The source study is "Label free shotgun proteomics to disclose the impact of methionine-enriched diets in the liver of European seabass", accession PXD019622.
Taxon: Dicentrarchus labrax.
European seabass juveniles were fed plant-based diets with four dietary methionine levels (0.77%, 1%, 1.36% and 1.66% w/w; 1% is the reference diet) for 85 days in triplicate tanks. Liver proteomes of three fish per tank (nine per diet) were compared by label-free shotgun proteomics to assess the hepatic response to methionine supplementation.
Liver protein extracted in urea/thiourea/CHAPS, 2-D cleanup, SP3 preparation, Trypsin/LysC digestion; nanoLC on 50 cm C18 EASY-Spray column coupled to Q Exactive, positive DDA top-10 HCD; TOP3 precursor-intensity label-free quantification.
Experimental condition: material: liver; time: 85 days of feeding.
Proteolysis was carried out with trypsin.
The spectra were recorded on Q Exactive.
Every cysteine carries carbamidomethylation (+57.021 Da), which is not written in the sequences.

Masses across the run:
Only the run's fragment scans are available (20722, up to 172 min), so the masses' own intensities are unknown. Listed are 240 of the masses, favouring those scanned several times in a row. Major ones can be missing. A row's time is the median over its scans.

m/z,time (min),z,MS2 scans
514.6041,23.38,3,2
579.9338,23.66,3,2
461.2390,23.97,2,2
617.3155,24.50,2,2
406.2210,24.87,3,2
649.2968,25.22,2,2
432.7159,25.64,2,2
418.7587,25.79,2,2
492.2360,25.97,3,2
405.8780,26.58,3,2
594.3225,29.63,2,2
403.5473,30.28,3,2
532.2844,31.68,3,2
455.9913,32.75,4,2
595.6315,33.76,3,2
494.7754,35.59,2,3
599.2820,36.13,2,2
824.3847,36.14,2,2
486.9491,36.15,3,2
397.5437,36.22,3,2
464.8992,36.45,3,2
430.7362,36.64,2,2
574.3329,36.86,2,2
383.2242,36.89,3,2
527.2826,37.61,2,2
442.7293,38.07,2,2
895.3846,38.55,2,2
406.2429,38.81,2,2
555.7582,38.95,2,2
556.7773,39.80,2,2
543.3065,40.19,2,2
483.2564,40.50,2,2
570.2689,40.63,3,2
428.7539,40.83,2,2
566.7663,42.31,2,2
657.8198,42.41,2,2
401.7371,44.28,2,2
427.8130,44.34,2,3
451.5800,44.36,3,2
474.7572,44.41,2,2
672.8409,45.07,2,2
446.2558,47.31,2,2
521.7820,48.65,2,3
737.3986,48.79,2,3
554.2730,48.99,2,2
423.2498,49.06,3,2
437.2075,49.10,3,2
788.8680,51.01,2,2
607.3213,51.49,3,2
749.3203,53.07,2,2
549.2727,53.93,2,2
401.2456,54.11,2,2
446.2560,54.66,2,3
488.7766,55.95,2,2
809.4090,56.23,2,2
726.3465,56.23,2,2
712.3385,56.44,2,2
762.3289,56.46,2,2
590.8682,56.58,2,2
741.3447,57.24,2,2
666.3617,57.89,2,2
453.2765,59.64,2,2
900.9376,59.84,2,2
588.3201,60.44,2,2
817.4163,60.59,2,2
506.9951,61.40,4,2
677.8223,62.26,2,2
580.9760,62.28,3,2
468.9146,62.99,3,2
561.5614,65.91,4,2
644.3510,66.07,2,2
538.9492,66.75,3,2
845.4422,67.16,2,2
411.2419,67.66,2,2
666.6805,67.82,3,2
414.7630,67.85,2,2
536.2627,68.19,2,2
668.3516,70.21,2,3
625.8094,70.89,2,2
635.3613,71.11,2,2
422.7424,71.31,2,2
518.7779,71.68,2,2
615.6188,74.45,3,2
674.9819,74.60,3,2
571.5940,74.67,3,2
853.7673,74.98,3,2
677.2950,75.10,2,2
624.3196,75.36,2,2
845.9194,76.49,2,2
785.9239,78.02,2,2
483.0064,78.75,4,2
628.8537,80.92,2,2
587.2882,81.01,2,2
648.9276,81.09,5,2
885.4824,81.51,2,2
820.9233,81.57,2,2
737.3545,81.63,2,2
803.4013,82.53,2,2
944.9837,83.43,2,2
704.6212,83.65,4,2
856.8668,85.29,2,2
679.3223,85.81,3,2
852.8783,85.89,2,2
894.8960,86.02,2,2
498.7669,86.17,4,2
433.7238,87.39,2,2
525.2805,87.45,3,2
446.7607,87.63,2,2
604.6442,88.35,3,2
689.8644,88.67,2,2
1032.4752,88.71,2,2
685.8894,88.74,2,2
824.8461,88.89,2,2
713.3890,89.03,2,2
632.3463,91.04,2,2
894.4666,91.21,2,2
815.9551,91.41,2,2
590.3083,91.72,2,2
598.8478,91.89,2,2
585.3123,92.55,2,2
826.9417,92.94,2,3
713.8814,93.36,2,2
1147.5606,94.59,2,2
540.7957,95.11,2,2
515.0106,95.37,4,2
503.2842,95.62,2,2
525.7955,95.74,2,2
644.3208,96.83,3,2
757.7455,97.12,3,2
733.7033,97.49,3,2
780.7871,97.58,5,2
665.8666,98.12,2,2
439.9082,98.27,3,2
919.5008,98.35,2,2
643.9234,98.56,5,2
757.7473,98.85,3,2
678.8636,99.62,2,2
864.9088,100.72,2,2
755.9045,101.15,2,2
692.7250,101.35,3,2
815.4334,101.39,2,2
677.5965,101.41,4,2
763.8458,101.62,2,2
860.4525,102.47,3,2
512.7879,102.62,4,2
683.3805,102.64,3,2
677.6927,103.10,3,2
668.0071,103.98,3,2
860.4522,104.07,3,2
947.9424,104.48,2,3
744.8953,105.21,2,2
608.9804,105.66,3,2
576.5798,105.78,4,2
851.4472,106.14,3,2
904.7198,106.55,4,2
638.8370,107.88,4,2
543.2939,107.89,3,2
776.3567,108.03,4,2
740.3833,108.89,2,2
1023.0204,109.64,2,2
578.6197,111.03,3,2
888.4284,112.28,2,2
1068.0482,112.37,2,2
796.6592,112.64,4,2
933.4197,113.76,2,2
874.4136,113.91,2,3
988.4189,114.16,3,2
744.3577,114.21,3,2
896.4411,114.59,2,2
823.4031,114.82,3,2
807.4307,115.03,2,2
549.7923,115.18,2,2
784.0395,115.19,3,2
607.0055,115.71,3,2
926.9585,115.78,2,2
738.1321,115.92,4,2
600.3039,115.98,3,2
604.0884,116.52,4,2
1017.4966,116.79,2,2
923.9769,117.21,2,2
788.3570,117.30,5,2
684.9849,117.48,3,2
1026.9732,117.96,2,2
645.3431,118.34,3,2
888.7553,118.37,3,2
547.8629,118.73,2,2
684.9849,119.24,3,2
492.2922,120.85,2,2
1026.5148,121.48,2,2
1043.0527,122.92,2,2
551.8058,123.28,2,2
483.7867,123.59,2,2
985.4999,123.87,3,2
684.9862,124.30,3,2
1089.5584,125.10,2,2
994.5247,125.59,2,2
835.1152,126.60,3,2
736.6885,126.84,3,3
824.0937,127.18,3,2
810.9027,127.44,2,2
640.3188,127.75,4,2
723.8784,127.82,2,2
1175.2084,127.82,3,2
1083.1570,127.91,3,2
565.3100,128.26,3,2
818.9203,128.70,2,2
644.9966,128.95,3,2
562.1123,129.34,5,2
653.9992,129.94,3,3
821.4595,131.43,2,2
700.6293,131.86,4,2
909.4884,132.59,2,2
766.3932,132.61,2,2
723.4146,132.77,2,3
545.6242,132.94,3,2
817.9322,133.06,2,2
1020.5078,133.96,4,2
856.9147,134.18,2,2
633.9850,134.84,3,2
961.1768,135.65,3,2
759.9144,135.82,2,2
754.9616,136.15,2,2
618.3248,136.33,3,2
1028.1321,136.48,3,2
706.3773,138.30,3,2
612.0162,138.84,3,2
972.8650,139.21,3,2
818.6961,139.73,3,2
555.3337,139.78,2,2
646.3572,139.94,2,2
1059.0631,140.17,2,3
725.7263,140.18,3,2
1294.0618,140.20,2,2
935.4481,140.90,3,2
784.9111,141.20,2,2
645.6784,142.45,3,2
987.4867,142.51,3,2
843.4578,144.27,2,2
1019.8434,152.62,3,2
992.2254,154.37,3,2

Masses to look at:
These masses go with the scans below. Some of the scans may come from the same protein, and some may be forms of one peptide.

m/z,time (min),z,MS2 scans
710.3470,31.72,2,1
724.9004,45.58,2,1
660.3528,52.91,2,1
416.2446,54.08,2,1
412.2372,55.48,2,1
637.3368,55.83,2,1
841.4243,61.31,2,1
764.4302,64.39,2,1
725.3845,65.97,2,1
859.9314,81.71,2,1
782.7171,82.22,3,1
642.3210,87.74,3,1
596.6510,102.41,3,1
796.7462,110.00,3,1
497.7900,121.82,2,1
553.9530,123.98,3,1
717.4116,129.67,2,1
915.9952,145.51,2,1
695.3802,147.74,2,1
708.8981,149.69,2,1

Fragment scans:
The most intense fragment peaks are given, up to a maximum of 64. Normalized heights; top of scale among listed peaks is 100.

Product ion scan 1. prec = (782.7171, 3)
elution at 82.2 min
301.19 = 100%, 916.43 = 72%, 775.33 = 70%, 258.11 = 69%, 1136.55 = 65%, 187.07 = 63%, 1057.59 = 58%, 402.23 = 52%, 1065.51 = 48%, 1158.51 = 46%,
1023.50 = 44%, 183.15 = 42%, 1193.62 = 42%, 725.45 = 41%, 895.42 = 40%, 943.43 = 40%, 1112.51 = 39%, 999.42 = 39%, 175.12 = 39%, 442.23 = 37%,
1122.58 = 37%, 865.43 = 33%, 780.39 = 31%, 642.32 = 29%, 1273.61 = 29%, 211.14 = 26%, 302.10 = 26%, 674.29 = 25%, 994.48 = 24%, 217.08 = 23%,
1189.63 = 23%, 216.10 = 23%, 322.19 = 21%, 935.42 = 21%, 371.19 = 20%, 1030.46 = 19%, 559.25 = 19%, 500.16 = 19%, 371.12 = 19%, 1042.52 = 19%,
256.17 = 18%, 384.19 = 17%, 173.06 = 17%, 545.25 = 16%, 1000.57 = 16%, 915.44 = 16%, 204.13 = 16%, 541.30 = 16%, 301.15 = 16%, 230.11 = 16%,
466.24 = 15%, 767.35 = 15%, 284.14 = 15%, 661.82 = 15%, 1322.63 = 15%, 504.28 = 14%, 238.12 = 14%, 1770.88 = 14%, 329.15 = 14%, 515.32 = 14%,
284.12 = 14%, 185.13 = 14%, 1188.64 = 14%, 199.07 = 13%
Candidates: not identified

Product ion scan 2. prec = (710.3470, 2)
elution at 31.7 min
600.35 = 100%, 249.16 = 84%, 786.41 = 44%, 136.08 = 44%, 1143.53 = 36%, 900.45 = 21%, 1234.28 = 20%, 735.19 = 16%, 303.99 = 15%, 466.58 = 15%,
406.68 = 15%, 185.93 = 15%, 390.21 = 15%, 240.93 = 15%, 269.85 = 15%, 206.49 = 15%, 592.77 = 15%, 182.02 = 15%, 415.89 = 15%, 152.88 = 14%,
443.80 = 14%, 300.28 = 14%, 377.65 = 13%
Candidates:
  YINENGEPIQSR (90%)
Peak assignments: 136.08 = imm. Y; 249.16 = a2; 390.21 = y3; 600.35 = y5; 786.41 = y7; 900.45 = y8; 1143.53 = y10

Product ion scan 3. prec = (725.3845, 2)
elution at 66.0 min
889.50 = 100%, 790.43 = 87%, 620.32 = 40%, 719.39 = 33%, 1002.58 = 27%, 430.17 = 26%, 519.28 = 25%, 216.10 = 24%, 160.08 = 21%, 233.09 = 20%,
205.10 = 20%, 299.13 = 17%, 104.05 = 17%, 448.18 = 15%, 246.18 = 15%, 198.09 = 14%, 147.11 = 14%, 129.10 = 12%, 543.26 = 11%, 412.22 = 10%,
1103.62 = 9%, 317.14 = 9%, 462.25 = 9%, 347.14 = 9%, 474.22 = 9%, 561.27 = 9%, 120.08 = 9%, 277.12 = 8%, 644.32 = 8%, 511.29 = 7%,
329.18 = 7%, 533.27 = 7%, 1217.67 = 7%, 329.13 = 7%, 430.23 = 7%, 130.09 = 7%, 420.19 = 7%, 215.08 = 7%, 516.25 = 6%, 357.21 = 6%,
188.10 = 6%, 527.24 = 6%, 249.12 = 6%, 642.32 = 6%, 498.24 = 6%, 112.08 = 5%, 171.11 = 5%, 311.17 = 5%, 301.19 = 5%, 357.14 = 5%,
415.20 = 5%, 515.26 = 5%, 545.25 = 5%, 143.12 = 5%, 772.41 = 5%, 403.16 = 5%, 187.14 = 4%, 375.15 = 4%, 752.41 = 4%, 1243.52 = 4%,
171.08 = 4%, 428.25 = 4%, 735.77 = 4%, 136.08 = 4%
Candidates:
  MTNTLVAVTGSEVK (99%)
Peak assignments: 104.05 = imm. M; 129.10 = y1-H2O; 130.09 = y1-NH3; 143.12 = internal-VA-CO; 147.11 = y1; 171.11 = internal-VA; 188.10 = internal-TN-CO; 198.09 = internal-TN-H2O; 205.10 = a2; 215.08 = b2-H2O; 216.10 = internal-TN; 233.09 = b2; 246.18 = y2; 299.13 = internal-TNT-H2O; 311.17 = internal-NTL-H2O; 317.14 = internal-TNT; 329.13 = b3-H2O; 329.18 = internal-NTL; 347.14 = b3; 357.21 = y3-H2O; 375.15 = internal-TGSE; 420.19 = a4; 428.25 = internal-NTLV; 430.17 = b4-H2O; 430.23 = internal-TNTL; 448.18 = b4; 462.25 = y4; 519.28 = y5; 533.27 = a5; 543.26 = b5-H2O; 561.27 = b5; 620.32 = y6; 642.32 = b6-H2O; 719.39 = y7; 772.41 = y8-H2O; 790.43 = y8; 889.50 = y9; 1002.58 = y10; 1103.62 = y11; 1217.67 = y12

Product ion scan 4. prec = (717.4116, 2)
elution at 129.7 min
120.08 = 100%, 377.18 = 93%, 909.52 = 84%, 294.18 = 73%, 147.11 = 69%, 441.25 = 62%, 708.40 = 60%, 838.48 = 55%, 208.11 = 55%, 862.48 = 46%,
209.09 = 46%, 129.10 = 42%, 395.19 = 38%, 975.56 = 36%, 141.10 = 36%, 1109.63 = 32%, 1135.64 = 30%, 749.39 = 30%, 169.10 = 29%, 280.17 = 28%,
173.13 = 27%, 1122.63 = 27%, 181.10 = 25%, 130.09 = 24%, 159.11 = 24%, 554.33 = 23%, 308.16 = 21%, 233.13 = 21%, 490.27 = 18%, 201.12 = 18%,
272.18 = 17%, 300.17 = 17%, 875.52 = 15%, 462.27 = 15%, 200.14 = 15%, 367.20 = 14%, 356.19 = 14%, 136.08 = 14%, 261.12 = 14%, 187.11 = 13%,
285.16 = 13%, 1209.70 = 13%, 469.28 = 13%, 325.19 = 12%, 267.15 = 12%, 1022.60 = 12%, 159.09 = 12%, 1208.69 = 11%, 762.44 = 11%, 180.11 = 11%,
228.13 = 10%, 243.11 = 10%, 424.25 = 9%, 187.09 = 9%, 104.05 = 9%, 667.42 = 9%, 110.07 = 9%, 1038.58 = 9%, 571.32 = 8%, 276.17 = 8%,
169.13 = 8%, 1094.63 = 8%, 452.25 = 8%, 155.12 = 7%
Candidates:
  QPVSLAGNLLFFK (99%)
Peak assignments: 120.08 = imm. F; 129.10 = y1-H2O; 130.09 = y1-NH3; 147.11 = y1; 159.11 = internal-VS-CO; 169.10 = internal-VS-H2O; 173.13 = internal-SL-CO; 187.11 = internal-VS; 200.14 = internal-NL-CO; 201.12 = internal-SL; 208.11 = b2-H2O; 209.09 = b2-NH3; 228.13 = internal-NL; 243.11 = internal-AGN; 276.17 = y2-H2O; 285.16 = internal-GNL; 294.18 = y2; 308.16 = b3-NH3; 325.19 = b3; 356.19 = internal-LAGN; 395.19 = b4-NH3; 441.25 = y3; 554.33 = y4; 667.42 = y5; 708.40 = prec-H2O^2; 749.39 = b8-H2O; 838.48 = y7; 862.48 = b9-H2O; 909.52 = y8; 975.56 = b10-H2O; 1022.60 = y9; 1109.63 = y10; 1122.63 = b11-H2O; 1208.69 = y11; 1209.70 = y11 isotope

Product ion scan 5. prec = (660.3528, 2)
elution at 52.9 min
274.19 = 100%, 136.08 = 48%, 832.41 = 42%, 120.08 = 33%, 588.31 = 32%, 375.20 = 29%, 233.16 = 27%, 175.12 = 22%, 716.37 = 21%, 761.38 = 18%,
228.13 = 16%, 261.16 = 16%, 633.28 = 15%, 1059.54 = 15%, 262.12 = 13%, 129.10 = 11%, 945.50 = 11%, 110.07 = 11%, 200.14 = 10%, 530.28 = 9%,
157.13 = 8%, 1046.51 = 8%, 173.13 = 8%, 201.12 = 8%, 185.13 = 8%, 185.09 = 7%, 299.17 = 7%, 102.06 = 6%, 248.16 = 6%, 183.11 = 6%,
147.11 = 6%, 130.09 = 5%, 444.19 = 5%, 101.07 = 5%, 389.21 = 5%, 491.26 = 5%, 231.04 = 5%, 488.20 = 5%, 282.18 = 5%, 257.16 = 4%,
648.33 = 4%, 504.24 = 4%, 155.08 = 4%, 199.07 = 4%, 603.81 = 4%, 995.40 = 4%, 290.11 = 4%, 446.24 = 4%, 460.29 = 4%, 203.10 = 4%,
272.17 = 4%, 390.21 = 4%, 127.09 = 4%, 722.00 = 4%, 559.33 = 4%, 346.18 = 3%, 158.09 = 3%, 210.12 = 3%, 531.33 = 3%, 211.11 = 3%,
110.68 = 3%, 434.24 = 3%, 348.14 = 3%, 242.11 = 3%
Candidates:
  LFNLAKEDDVR (99%)
Peak assignments: 102.06 = imm. E; 120.08 = imm. F; 157.13 = internal-LA-CO; 158.09 = y1-NH3; 175.12 = y1; 185.13 = internal-LA; 200.14 = internal-AK; 228.13 = internal-NL; 233.16 = a2; 257.16 = y2-NH3; 261.16 = b2; 262.12 = internal-FN; 274.19 = y2; 299.17 = internal-NLA; 375.20 = b3; 389.21 = y3; 446.24 = internal-FNLA; 488.20 = internal-KEDD; 504.24 = y4; 530.28 = y9^2; 531.33 = a5; 559.33 = b5; 603.81 = y10^2; 633.28 = y5; 761.38 = y6; 832.41 = y7; 945.50 = y8; 1046.51 = b9; 1059.54 = y9

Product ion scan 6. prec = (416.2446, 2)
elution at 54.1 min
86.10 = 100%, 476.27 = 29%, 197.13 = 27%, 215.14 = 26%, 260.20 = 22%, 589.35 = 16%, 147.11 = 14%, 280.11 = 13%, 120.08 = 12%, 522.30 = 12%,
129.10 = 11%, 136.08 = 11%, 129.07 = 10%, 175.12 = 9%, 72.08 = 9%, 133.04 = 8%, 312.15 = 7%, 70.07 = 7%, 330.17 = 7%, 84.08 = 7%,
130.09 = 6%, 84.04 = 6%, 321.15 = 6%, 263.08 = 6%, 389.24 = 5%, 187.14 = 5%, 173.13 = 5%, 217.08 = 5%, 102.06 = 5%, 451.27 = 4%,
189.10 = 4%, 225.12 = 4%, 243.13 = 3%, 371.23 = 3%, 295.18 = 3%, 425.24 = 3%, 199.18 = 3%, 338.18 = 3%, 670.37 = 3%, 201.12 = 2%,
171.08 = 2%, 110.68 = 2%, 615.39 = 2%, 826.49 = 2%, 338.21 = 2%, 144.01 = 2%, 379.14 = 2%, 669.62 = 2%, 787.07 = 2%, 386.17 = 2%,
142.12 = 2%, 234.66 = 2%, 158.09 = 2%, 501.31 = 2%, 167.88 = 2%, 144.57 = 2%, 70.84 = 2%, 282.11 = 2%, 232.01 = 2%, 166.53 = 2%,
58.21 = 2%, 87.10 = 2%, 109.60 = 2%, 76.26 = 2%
Candidates:
  EILSELK (85%)
  another sequence or form (15%)
Peak assignments: 84.04 = imm. E-H2O; 84.08 = imm. K-NH3; 86.10 = imm. L/I; 102.06 = a1; 129.10 = y1-H2O; 130.09 = y1-NH3; 147.11 = y1; 173.13 = internal-LS-CO; 201.12 = internal-LS; 215.14 = a2; 217.08 = internal-SE; 225.12 = b2-H2O; 243.13 = b2; 260.20 = y2; 295.18 = y5^2; 312.15 = internal-LSE-H2O; 330.17 = internal-LSE; 338.21 = b3-H2O; 371.23 = y3-H2O; 389.24 = y3; 425.24 = b4-H2O; 476.27 = y4; 589.35 = y5

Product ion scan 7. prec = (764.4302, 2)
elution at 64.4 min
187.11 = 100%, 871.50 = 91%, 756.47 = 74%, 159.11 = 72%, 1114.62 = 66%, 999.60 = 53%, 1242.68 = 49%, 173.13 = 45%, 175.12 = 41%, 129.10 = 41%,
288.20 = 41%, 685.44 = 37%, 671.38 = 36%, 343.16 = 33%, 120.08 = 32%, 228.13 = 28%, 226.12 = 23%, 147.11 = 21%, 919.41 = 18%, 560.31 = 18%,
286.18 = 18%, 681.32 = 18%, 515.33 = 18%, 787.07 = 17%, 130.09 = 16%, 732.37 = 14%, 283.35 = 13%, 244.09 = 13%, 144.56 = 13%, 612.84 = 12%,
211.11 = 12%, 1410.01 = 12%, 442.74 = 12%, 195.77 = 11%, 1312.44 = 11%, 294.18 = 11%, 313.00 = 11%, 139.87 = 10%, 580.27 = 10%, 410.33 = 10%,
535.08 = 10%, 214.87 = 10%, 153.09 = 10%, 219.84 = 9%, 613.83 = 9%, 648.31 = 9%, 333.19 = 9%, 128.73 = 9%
Candidates:
  SVVQDKDAGLNLLR (99%)
Peak assignments: 159.11 = a2; 175.12 = y1; 187.11 = b2; 228.13 = internal-VQ; 244.09 = internal-QD; 286.18 = b3; 288.20 = y2; 343.16 = internal-VQD; 515.33 = y4; 612.84 = y11-H2O^2; 671.38 = y12^2; 685.44 = y6; 756.47 = y7; 871.50 = y8; 999.60 = y9; 1114.62 = y10; 1242.68 = y11

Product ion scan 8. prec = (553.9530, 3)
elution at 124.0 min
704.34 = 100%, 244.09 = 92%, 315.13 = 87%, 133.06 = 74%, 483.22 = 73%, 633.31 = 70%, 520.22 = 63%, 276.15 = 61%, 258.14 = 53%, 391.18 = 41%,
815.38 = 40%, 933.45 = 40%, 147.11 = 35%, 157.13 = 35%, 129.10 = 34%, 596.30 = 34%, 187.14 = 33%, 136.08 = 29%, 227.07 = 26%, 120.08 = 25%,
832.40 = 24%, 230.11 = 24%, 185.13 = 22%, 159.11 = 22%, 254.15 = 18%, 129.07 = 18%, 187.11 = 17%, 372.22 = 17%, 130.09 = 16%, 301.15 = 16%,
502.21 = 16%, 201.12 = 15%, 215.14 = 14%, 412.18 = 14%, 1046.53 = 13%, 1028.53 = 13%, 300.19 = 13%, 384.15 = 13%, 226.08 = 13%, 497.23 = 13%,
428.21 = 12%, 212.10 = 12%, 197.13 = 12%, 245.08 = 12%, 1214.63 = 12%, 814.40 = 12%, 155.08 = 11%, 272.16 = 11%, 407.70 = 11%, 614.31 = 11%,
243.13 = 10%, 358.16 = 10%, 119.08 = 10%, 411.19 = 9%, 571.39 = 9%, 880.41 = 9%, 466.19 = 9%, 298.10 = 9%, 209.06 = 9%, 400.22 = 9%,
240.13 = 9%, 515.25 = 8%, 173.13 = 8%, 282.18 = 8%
Candidates:
  DQAISVLTQAIEDEK (99%)
Peak assignments: 129.10 = y1-H2O; 130.09 = y1-NH3; 147.11 = y1; 157.13 = internal-AI-CO; 159.11 = internal-SV-CO; 173.13 = internal-IS-CO; 185.13 = internal-AI; 187.11 = internal-SV; 187.14 = internal-LT-CO; 197.13 = internal-LT-H2O; 201.12 = internal-IS; 212.10 = internal-TQ-H2O; 215.14 = internal-LT; 226.08 = b2-H2O; 227.07 = b2-NH3; 230.11 = internal-TQ; 243.13 = internal-IE; 244.09 = b2; 245.08 = internal-ED; 254.15 = internal-AIS-H2O; 258.14 = y2-H2O; 272.16 = internal-AIS; 276.15 = y2; 282.18 = internal-ISV-H2O; 298.10 = b3-NH3; 300.19 = internal-ISV; 301.15 = internal-TQA; 315.13 = b3; 358.16 = internal-IED; 391.18 = y3; 400.22 = a4; 407.70 = y7-H2O^2; 411.19 = b4-NH3; 428.21 = b4; 497.23 = b5-H2O; 502.21 = y4-H2O; 515.25 = b5; 520.22 = y4; 596.30 = b6-H2O; 614.31 = b6; 633.31 = y5; 704.34 = y6; 814.40 = y7-H2O; 815.38 = y7-NH3; 832.40 = y7; 933.45 = y8; 1028.53 = y9-H2O; 1046.53 = y9; 1214.63 = y11-H2O

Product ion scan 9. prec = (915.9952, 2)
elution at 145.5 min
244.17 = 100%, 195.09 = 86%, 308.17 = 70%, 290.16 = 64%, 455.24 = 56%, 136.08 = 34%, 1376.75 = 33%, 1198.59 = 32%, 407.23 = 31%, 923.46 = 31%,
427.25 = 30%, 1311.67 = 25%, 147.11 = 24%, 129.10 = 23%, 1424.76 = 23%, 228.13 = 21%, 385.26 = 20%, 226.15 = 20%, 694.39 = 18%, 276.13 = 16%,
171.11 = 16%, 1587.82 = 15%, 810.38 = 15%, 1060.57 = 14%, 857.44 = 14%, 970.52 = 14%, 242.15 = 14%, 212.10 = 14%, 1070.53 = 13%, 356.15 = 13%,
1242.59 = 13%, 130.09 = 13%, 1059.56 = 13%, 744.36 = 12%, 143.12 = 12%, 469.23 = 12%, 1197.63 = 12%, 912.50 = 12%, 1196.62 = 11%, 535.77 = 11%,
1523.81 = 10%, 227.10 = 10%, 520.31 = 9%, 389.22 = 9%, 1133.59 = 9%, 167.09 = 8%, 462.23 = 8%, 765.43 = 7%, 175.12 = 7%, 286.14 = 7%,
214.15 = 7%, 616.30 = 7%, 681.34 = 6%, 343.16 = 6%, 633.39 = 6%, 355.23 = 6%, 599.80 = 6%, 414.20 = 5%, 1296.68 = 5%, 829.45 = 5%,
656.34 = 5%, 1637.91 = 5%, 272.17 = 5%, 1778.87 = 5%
Candidates:
  HGLFPEELFQLLYPK (99%)
Peak assignments: 129.10 = y1-H2O; 130.09 = y1-NH3; 136.08 = imm. Y; 143.12 = internal-GL-CO; 147.11 = y1; 167.09 = a2; 171.11 = internal-GL; 195.09 = b2; 214.15 = internal-QL-CO; 226.15 = y2-H2O; 227.10 = internal-PE; 242.15 = internal-QL; 244.17 = y2; 276.13 = internal-FQ; 290.16 = b3-H2O; 308.17 = b3; 355.23 = internal-QLL; 356.15 = internal-PEE; 389.22 = y3-H2O; 407.23 = y3; 427.25 = a4; 455.24 = b4; 462.23 = b8^2; 469.23 = internal-PEEL; 520.31 = y4; 535.77 = b9^2; 599.80 = b10^2; 616.30 = internal-PEELF; 633.39 = y5; 656.34 = b11^2; 681.34 = b6; 744.36 = internal-PEELFQ; 810.38 = b7; 923.46 = b8; 1070.53 = b9; 1198.59 = b10; 1311.67 = b11; 1376.75 = y11; 1424.76 = b12; 1523.81 = y12; 1587.82 = b13

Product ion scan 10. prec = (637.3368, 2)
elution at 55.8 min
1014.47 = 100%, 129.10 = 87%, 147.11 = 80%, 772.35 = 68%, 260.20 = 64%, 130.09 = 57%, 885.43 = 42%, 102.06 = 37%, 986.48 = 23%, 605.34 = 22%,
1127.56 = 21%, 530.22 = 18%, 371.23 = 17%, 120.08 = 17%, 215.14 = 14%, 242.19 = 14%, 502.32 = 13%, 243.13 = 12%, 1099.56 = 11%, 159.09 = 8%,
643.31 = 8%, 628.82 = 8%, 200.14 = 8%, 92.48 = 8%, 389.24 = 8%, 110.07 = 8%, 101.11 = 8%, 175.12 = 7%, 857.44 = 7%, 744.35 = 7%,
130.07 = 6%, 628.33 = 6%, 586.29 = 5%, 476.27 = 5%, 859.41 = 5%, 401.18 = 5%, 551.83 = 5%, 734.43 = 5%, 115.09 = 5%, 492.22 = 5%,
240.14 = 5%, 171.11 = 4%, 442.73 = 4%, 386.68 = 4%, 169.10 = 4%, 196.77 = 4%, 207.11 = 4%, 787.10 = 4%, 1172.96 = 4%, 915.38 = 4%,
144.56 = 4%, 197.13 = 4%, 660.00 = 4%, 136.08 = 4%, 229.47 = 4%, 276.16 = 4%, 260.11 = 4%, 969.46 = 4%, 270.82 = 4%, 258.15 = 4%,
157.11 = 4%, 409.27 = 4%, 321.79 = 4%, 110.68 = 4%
Candidates:
  RDEELELELK (99%)
Peak assignments: 101.11 = imm. K; 102.06 = imm. E; 129.10 = y1-H2O; 130.09 = y1-NH3; 147.11 = y1; 215.14 = internal-EL-CO; 242.19 = y2-H2O; 243.13 = internal-EL; 260.20 = y2; 371.23 = y3-H2O; 386.68 = b6^2; 389.24 = y3; 401.18 = b3; 502.32 = y4; 530.22 = b4; 628.33 = prec-H2O^2; 628.82 = prec-NH3^2; 643.31 = b5; 744.35 = a6; 772.35 = b6; 857.44 = a7; 885.43 = b7; 986.48 = a8; 1014.47 = b8; 1099.56 = y9-H2O; 1127.56 = b9

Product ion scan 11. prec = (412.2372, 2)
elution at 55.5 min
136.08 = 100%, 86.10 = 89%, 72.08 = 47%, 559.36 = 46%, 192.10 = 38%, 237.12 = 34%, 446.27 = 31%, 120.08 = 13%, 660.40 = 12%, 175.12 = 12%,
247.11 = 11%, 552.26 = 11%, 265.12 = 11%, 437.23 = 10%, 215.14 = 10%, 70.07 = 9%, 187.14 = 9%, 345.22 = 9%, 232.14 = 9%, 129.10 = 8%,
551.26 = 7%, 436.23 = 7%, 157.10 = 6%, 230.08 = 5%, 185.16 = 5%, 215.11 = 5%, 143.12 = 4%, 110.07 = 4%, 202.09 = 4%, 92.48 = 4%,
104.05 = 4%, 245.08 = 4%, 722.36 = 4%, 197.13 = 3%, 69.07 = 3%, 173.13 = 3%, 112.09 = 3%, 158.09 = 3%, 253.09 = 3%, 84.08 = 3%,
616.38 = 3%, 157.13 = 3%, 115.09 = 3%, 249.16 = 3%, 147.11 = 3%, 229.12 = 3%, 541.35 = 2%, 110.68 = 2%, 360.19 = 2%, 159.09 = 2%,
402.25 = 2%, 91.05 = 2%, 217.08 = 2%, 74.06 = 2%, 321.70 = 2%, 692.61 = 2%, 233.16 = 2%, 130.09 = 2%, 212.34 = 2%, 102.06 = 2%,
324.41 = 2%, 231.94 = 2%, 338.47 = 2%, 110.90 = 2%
Candidates:
  YTLTLGR (99%)
Peak assignments: 74.06 = imm. T; 86.10 = imm. L/I; 112.09 = imm. R-NH3; 136.08 = imm. Y; 158.09 = y1-NH3; 175.12 = y1; 187.14 = internal-TL-CO; 197.13 = internal-TL-H2O; 215.11 = y2-NH3; 215.14 = internal-TL; 232.14 = y2; 237.12 = a2; 247.11 = b2-H2O; 265.12 = b2; 321.70 = y6-H2O^2; 345.22 = y3; 360.19 = b3-H2O; 446.27 = y4; 541.35 = y5-H2O; 559.36 = y5; 660.40 = y6

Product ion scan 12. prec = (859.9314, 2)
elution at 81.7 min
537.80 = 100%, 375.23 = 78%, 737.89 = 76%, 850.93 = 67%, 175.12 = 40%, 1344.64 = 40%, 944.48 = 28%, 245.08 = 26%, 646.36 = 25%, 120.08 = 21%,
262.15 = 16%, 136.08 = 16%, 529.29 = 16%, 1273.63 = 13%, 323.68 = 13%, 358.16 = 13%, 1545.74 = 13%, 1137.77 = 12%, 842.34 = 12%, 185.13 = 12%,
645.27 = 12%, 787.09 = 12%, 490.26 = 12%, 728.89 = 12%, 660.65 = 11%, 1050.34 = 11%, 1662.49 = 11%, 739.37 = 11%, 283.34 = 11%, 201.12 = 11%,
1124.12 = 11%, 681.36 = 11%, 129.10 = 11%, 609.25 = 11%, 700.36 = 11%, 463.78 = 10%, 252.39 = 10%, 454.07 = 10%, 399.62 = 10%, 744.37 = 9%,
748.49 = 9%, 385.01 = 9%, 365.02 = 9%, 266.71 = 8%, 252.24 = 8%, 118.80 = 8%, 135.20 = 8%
Candidates:
  EDIATDISLDRDLSR (99%)
Peak assignments: 175.12 = y1; 185.13 = internal-IA; 201.12 = internal-IS; 245.08 = b2; 262.15 = y2; 358.16 = b3; 375.23 = y3; 490.26 = y4; 537.80 = y9^2; 645.27 = b6; 646.36 = y5; 681.36 = y12^2; 728.89 = y13-H2O^2; 737.89 = y13^2; 744.37 = y6-NH3; 850.93 = prec-H2O^2; 944.48 = y8-NH3; 1273.63 = y11-NH3; 1344.64 = b12

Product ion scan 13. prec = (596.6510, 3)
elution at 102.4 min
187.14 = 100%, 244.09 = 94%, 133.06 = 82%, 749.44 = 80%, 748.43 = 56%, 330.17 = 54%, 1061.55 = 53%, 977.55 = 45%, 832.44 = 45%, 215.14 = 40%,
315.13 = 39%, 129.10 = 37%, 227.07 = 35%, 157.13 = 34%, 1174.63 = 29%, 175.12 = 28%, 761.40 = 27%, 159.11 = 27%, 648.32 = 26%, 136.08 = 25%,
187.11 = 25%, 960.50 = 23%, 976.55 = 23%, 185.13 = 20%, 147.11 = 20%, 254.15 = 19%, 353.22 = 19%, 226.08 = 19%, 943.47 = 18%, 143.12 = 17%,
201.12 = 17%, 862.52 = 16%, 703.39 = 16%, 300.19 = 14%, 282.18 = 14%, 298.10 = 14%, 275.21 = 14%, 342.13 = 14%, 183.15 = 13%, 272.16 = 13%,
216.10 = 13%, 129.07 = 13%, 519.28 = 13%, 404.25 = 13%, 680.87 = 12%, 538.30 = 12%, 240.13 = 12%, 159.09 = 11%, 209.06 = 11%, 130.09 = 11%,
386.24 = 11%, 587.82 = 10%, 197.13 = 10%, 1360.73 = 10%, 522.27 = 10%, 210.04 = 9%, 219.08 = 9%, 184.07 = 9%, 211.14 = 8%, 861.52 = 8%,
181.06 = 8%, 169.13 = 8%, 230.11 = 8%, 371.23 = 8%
Against scan 8, this peptide measures about 128.09 Da heavier. Shared peaks include that scan's b2, b3 and y1. Moved by the same mass: scan 8's y2 to 404.25 (y3 here), y3 to 519.28 (y4 here), y4 to 648.32 (y5 here), y5 to 761.40 (y6 here), y6 to 832.44 (y7 here).
Candidates:
  DQAISVLTQAIEDEKK (99%)
Peak assignments: 129.10 = y1-H2O; 130.09 = y1-NH3; 147.11 = y1; 216.10 = a2; 226.08 = b2-H2O; 227.07 = b2-NH3; 244.09 = b2; 254.15 = internal-AIS-H2O; 272.16 = internal-AIS; 275.21 = y2; 282.18 = internal-ISV-H2O; 298.10 = b3-NH3; 300.19 = internal-ISV; 315.13 = b3; 371.23 = internal-AISV; 386.24 = y3-H2O; 404.25 = y3; 519.28 = y4; 522.27 = y9-H2O^2; 587.82 = y10^2; 648.32 = y5; 680.87 = y12^2; 761.40 = y6; 832.44 = y7; 943.47 = y8-NH3; 960.50 = y8; 1061.55 = y9; 1174.63 = y10; 1360.73 = y12
Another precursor seems to contribute: TLDLPIYVTR (2+, m/z 595.84): 175.12 = y1; 215.14 = b2; 330.17 = b3; 538.30 = y4; 748.43 = y6; 861.52 = y7; 976.55 = y8

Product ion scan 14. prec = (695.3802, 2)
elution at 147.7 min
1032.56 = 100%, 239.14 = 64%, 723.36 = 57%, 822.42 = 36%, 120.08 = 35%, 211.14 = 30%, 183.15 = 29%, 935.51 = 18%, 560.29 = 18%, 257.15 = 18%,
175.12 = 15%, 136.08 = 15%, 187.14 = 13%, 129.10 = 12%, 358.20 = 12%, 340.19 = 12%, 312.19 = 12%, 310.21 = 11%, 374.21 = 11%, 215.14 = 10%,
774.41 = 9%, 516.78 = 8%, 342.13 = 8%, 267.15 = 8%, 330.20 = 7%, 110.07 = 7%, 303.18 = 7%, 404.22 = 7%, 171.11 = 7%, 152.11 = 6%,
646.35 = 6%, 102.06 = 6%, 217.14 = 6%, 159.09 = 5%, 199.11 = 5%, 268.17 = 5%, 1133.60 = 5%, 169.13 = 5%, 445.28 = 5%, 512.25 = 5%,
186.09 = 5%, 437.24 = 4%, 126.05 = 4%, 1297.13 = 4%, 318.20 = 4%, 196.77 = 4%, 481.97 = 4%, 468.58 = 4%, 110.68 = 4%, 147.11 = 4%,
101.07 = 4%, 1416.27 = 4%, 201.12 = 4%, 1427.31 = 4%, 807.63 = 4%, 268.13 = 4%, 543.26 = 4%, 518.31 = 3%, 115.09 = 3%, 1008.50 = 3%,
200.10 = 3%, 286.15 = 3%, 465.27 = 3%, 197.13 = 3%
Candidates:
  [+42.0106]-TLTPLVYWAQR (99%)
Peak assignments: 101.07 = imm. Q; 136.08 = imm. Y; 159.09 = imm. W; 171.11 = internal-TP-CO; 175.12 = y1; 183.15 = internal-PL-CO; 187.14 = internal-LT-CO; 197.13 = internal-LT-H2O; 199.11 = internal-TP; 200.10 = internal-AQ; 211.14 = internal-PL; 215.14 = internal-LT; 239.14 = b2-H2O; 257.15 = b2; 286.15 = y2-NH3; 303.18 = y2; 310.21 = internal-PLV; 312.19 = internal-LTP; 330.20 = a3; 340.19 = b3-H2O; 358.20 = b3; 374.21 = y3; 437.24 = b4-H2O; 516.78 = y8^2; 543.26 = y4-NH3; 560.29 = y4; 723.36 = y5; 822.42 = y6; 935.51 = y7; 1032.56 = y8; 1133.60 = y9

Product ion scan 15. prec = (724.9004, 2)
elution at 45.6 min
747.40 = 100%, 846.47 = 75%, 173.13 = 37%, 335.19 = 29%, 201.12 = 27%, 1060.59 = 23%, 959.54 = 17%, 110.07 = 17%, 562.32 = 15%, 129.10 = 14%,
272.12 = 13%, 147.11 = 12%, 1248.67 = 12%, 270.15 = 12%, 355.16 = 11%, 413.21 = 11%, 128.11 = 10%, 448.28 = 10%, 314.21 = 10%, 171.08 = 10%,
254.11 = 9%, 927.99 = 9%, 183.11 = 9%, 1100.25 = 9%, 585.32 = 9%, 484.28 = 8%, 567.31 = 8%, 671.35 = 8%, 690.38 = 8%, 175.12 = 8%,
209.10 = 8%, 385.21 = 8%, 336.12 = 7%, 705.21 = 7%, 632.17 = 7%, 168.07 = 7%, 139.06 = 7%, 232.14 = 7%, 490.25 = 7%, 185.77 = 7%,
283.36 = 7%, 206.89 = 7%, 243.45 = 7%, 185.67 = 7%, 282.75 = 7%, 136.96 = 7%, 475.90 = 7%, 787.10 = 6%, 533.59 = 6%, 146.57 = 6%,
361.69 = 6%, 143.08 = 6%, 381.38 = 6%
Candidates:
  VTSTTLVGQNISTK (99%)
Peak assignments: 129.10 = y1-H2O; 147.11 = y1; 173.13 = a2; 183.11 = b2-H2O; 201.12 = b2; 270.15 = b3-H2O; 314.21 = internal-TLV; 335.19 = y3; 413.21 = internal-GQNI; 448.28 = y4; 490.25 = b5; 562.32 = y5; 585.32 = b6-H2O; 690.38 = y6; 747.40 = y7; 846.47 = y8; 959.54 = y9; 1060.59 = y10; 1248.67 = y12

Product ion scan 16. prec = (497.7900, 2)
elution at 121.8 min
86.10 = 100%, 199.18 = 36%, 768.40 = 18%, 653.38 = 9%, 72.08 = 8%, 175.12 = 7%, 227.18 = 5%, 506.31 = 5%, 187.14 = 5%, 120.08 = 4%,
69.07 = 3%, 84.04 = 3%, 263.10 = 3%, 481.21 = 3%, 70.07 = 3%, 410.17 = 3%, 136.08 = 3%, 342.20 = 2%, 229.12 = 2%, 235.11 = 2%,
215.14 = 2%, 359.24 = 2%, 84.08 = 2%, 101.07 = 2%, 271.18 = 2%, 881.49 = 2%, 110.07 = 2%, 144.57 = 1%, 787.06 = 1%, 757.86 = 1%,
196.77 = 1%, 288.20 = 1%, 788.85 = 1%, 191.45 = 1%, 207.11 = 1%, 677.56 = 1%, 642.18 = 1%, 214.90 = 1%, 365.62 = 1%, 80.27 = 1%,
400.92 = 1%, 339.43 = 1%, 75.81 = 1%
Candidates:
  IIDFFAIR (99%)
Peak assignments: 86.10 = imm. L/I; 120.08 = imm. F; 175.12 = y1; 199.18 = a2; 227.18 = b2; 229.12 = internal-ID; 235.11 = internal-DF-CO; 263.10 = internal-DF; 271.18 = y2-NH3; 288.20 = y2; 342.20 = b3; 359.24 = y3; 410.17 = internal-DFF; 481.21 = internal-DFFA; 506.31 = y4; 653.38 = y5; 768.40 = y6; 881.49 = y7

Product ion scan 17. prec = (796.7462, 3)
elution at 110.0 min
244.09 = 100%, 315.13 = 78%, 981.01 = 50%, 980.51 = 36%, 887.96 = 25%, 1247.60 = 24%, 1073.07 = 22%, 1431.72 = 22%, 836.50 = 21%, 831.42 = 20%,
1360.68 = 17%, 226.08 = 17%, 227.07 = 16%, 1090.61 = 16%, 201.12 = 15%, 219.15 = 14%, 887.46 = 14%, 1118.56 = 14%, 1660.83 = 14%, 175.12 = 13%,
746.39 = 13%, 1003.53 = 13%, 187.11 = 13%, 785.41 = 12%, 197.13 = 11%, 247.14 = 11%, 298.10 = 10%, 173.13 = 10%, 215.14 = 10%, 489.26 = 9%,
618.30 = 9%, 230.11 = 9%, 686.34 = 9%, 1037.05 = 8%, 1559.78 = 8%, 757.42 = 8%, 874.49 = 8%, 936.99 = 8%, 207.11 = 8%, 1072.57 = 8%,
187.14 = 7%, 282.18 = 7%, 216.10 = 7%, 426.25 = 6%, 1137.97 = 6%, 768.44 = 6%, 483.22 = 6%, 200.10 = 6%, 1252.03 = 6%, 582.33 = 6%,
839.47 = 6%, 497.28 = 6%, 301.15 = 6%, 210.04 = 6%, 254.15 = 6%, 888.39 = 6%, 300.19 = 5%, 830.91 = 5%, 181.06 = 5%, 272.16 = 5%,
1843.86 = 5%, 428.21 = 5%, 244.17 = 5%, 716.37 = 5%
Candidates:
  DQAISVLTQAIEDEKKEQWR isolated at M+1 (99%)
Peak assignments: 173.13 = internal-IS-CO; 175.12 = y1; 187.11 = internal-SV; 187.14 = internal-LT-CO; 197.13 = internal-LT-H2O; 200.10 = internal-QA; 201.12 = internal-IS; 215.14 = internal-LT; 216.10 = a2; 226.08 = b2-H2O; 227.07 = b2-NH3; 230.11 = internal-TQ; 244.09 = b2; 254.15 = internal-AIS-H2O; 272.16 = internal-AIS; 282.18 = internal-ISV-H2O; 298.10 = b3-NH3; 300.19 = internal-ISV; 301.15 = internal-TQA; 315.13 = b3; 428.21 = b4; 489.26 = y3; 618.30 = y4; 716.37 = y11^2; 746.39 = y5; 830.91 = y13^2; 831.42 = y13^2 isotope; 874.49 = y6; 887.46 = y14^2; 887.96 = y14^2 isotope; 936.99 = y15^2; 980.51 = y16^2; 981.01 = y16^2 isotope; 1003.53 = y7; 1037.05 = y17^2; 1072.57 = y18^2; 1073.07 = y18^2 isotope; 1118.56 = y8; 1247.60 = y9; 1360.68 = y10; 1431.72 = y11; 1559.78 = y12; 1660.83 = y13

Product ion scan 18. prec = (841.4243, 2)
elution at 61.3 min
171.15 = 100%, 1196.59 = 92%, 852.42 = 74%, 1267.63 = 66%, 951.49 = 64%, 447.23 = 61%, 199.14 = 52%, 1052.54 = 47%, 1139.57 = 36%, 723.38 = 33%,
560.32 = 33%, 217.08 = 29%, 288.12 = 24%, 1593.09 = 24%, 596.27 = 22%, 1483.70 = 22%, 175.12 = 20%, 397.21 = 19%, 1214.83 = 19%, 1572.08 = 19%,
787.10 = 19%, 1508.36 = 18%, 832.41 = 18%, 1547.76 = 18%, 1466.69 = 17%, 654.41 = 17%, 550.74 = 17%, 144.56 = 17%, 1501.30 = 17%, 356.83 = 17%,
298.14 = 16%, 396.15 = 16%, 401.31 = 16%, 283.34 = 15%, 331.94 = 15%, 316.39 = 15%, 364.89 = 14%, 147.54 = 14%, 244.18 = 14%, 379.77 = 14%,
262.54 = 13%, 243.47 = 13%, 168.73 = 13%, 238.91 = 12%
Candidates:
  VVSEAGSTVEYLGTNR (99%)
Peak assignments: 171.15 = a2; 175.12 = y1; 199.14 = b2; 217.08 = internal-SE; 288.12 = internal-SEA; 397.21 = b4-H2O; 447.23 = y4; 560.32 = y5; 723.38 = y6; 852.42 = y7; 951.49 = y8; 1052.54 = y9; 1139.57 = y10; 1196.59 = y11; 1267.63 = y12; 1466.69 = y14-NH3; 1483.70 = y14

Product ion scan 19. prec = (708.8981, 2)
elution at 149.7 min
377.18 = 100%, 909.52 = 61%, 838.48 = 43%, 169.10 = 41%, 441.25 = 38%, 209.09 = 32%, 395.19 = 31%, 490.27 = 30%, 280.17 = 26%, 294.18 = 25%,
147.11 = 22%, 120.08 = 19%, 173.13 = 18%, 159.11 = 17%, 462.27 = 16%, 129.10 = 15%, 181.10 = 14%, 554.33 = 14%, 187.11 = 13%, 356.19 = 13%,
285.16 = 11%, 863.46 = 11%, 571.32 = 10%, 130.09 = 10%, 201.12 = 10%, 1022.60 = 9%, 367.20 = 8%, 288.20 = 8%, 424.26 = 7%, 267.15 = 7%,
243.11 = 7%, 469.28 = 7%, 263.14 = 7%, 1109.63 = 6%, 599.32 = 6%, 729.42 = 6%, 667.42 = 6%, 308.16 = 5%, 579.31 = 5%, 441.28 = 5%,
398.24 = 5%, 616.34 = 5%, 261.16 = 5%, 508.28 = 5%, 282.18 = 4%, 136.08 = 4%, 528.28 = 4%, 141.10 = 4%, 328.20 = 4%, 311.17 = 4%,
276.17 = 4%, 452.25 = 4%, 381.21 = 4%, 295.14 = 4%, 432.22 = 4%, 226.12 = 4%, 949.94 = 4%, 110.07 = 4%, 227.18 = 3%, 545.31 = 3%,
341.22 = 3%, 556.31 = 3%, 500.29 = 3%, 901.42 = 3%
Against scan 4, the neutral mass is about 17.03 Da lighter. Shared peaks include that scan's y2, y3, y4, y5, y7, y8, y9 and y10. Moved by the same mass: scan 4's b3 to 308.16.
Candidates:
  [-17.0265]-QPVSLAGNLLFFK (99%)
Peak assignments: 120.08 = imm. F; 129.10 = y1-H2O; 130.09 = y1-NH3; 147.11 = y1; 159.11 = internal-VS-CO; 169.10 = internal-VS-H2O; 173.13 = internal-SL-CO; 181.10 = a2; 187.11 = internal-VS; 201.12 = internal-SL; 209.09 = b2; 227.18 = internal-LL; 243.11 = internal-AGN; 261.16 = internal-LF; 267.15 = internal-FF-CO; 276.17 = y2-H2O; 280.17 = a3; 285.16 = internal-GNL; 294.18 = y2; 295.14 = internal-FF; 308.16 = b3; 341.22 = internal-NLL; 356.19 = internal-LAGN; 367.20 = a4; 377.18 = b4-H2O; 395.19 = b4; 398.24 = internal-GNLL; 441.25 = y3; 490.27 = b5-H2O; 508.28 = b5; 554.33 = y4; 579.31 = b6; 667.42 = y5; 838.48 = y7; 863.46 = b9; 909.52 = y8; 1022.60 = y9; 1109.63 = y10

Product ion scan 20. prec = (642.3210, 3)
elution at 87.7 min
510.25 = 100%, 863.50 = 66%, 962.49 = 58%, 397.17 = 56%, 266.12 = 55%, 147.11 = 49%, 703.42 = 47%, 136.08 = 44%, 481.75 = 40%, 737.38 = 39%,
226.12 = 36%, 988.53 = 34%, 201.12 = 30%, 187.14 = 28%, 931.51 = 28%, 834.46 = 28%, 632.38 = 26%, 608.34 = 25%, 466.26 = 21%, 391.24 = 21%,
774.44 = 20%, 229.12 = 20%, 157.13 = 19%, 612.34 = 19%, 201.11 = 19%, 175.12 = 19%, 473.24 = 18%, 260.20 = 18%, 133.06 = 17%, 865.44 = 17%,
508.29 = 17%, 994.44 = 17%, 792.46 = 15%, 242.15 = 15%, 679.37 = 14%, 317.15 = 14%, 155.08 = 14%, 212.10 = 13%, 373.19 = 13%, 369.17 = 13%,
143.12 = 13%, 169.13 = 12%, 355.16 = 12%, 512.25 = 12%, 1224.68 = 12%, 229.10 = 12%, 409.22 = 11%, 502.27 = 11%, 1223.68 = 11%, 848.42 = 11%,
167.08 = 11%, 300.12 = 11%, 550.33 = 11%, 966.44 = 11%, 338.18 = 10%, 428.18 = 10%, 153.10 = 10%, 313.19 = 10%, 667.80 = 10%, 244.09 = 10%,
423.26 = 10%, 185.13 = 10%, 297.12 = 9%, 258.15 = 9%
Candidates:
  AGHMIPSDQGPMALQMLK (99%)
Peak assignments: 147.11 = y1; 260.20 = y2; 266.12 = b3; 300.12 = internal-PSD; 313.19 = internal-ALQ; 369.17 = a4; 373.19 = internal-LQM; 391.24 = y3; 397.17 = b4; 409.22 = y7-NH3^2; 428.18 = internal-PSDQ; 466.26 = y8^2; 502.27 = y4-NH3; 510.25 = b5; 632.38 = y5; 703.42 = y6; 834.46 = y7; 931.51 = y8; 966.44 = a10; 988.53 = y9; 994.44 = b10

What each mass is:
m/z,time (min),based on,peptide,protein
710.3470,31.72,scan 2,YINENGEPIQSR,TGM2
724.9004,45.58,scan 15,VTSTTLVGQNISTK,TGM2
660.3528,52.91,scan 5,LFNLAKEDDVR,rps6
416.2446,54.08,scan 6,EILSELK,apobb.1
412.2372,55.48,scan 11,YTLTLGR,TGM2
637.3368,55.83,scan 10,RDEELELELK,apobb.1
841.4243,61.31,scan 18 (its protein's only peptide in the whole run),VVSEAGSTVEYLGTNR,COX7R (rests on one peptide)
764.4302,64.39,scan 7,SVVQDKDAGLNLLR,apobb.1
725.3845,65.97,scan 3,MTNTLVAVTGSEVK,apobb.1
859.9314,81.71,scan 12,EDIATDISLDRDLSR,apobb.1
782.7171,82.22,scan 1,unlabelled,-
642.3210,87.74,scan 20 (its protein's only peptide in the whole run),AGHMIPSDQGPMALQMLK,scpep1 (rests on one peptide)
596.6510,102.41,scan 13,DQAISVLTQAIEDEKK,atp5pb
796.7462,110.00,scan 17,DQAISVLTQAIEDEKKEQWR isolated at M+1,atp5pb
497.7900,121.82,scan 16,IIDFFAIR,llgl2
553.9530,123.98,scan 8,DQAISVLTQAIEDEK,atp5pb
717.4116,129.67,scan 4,QPVSLAGNLLFFK,D-3-phosphoglycerate dehydrogenase (A0A8C4IME7)
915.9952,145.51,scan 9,HGLFPEELFQLLYPK,atp5pb
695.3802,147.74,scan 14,[+42.0106]-TLTPLVYWAQR,hacd3
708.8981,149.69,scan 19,[-17.0265]-QPVSLAGNLLFFK,D-3-phosphoglycerate dehydrogenase (A0A8C4IME7)

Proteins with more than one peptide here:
- Scans 2, 11 and 15: 3 peptides of protein-glutamine gamma-glutamyltransferase (TGM2, E6ZFH4). These scans cover residues 17-23, 210-221 and 308-321 of its 580 residues.
- Scans 3, 6, 7, 10 and 12: 5 peptides of Vitellogenin domain-containing protein (apobb.1, A0A8C4GX89). These scans cover residues 182-196, 302-315, 910-923, 1116-1125 and 3511-3517 of its 3807 residues.
- Scans 8, 9, 13 and 17: 4 peptides of ATP synthase subunit b (atp5pb, A0A8C4I1W6). These scans cover residues 52-66 and 136-155 of its 252 residues.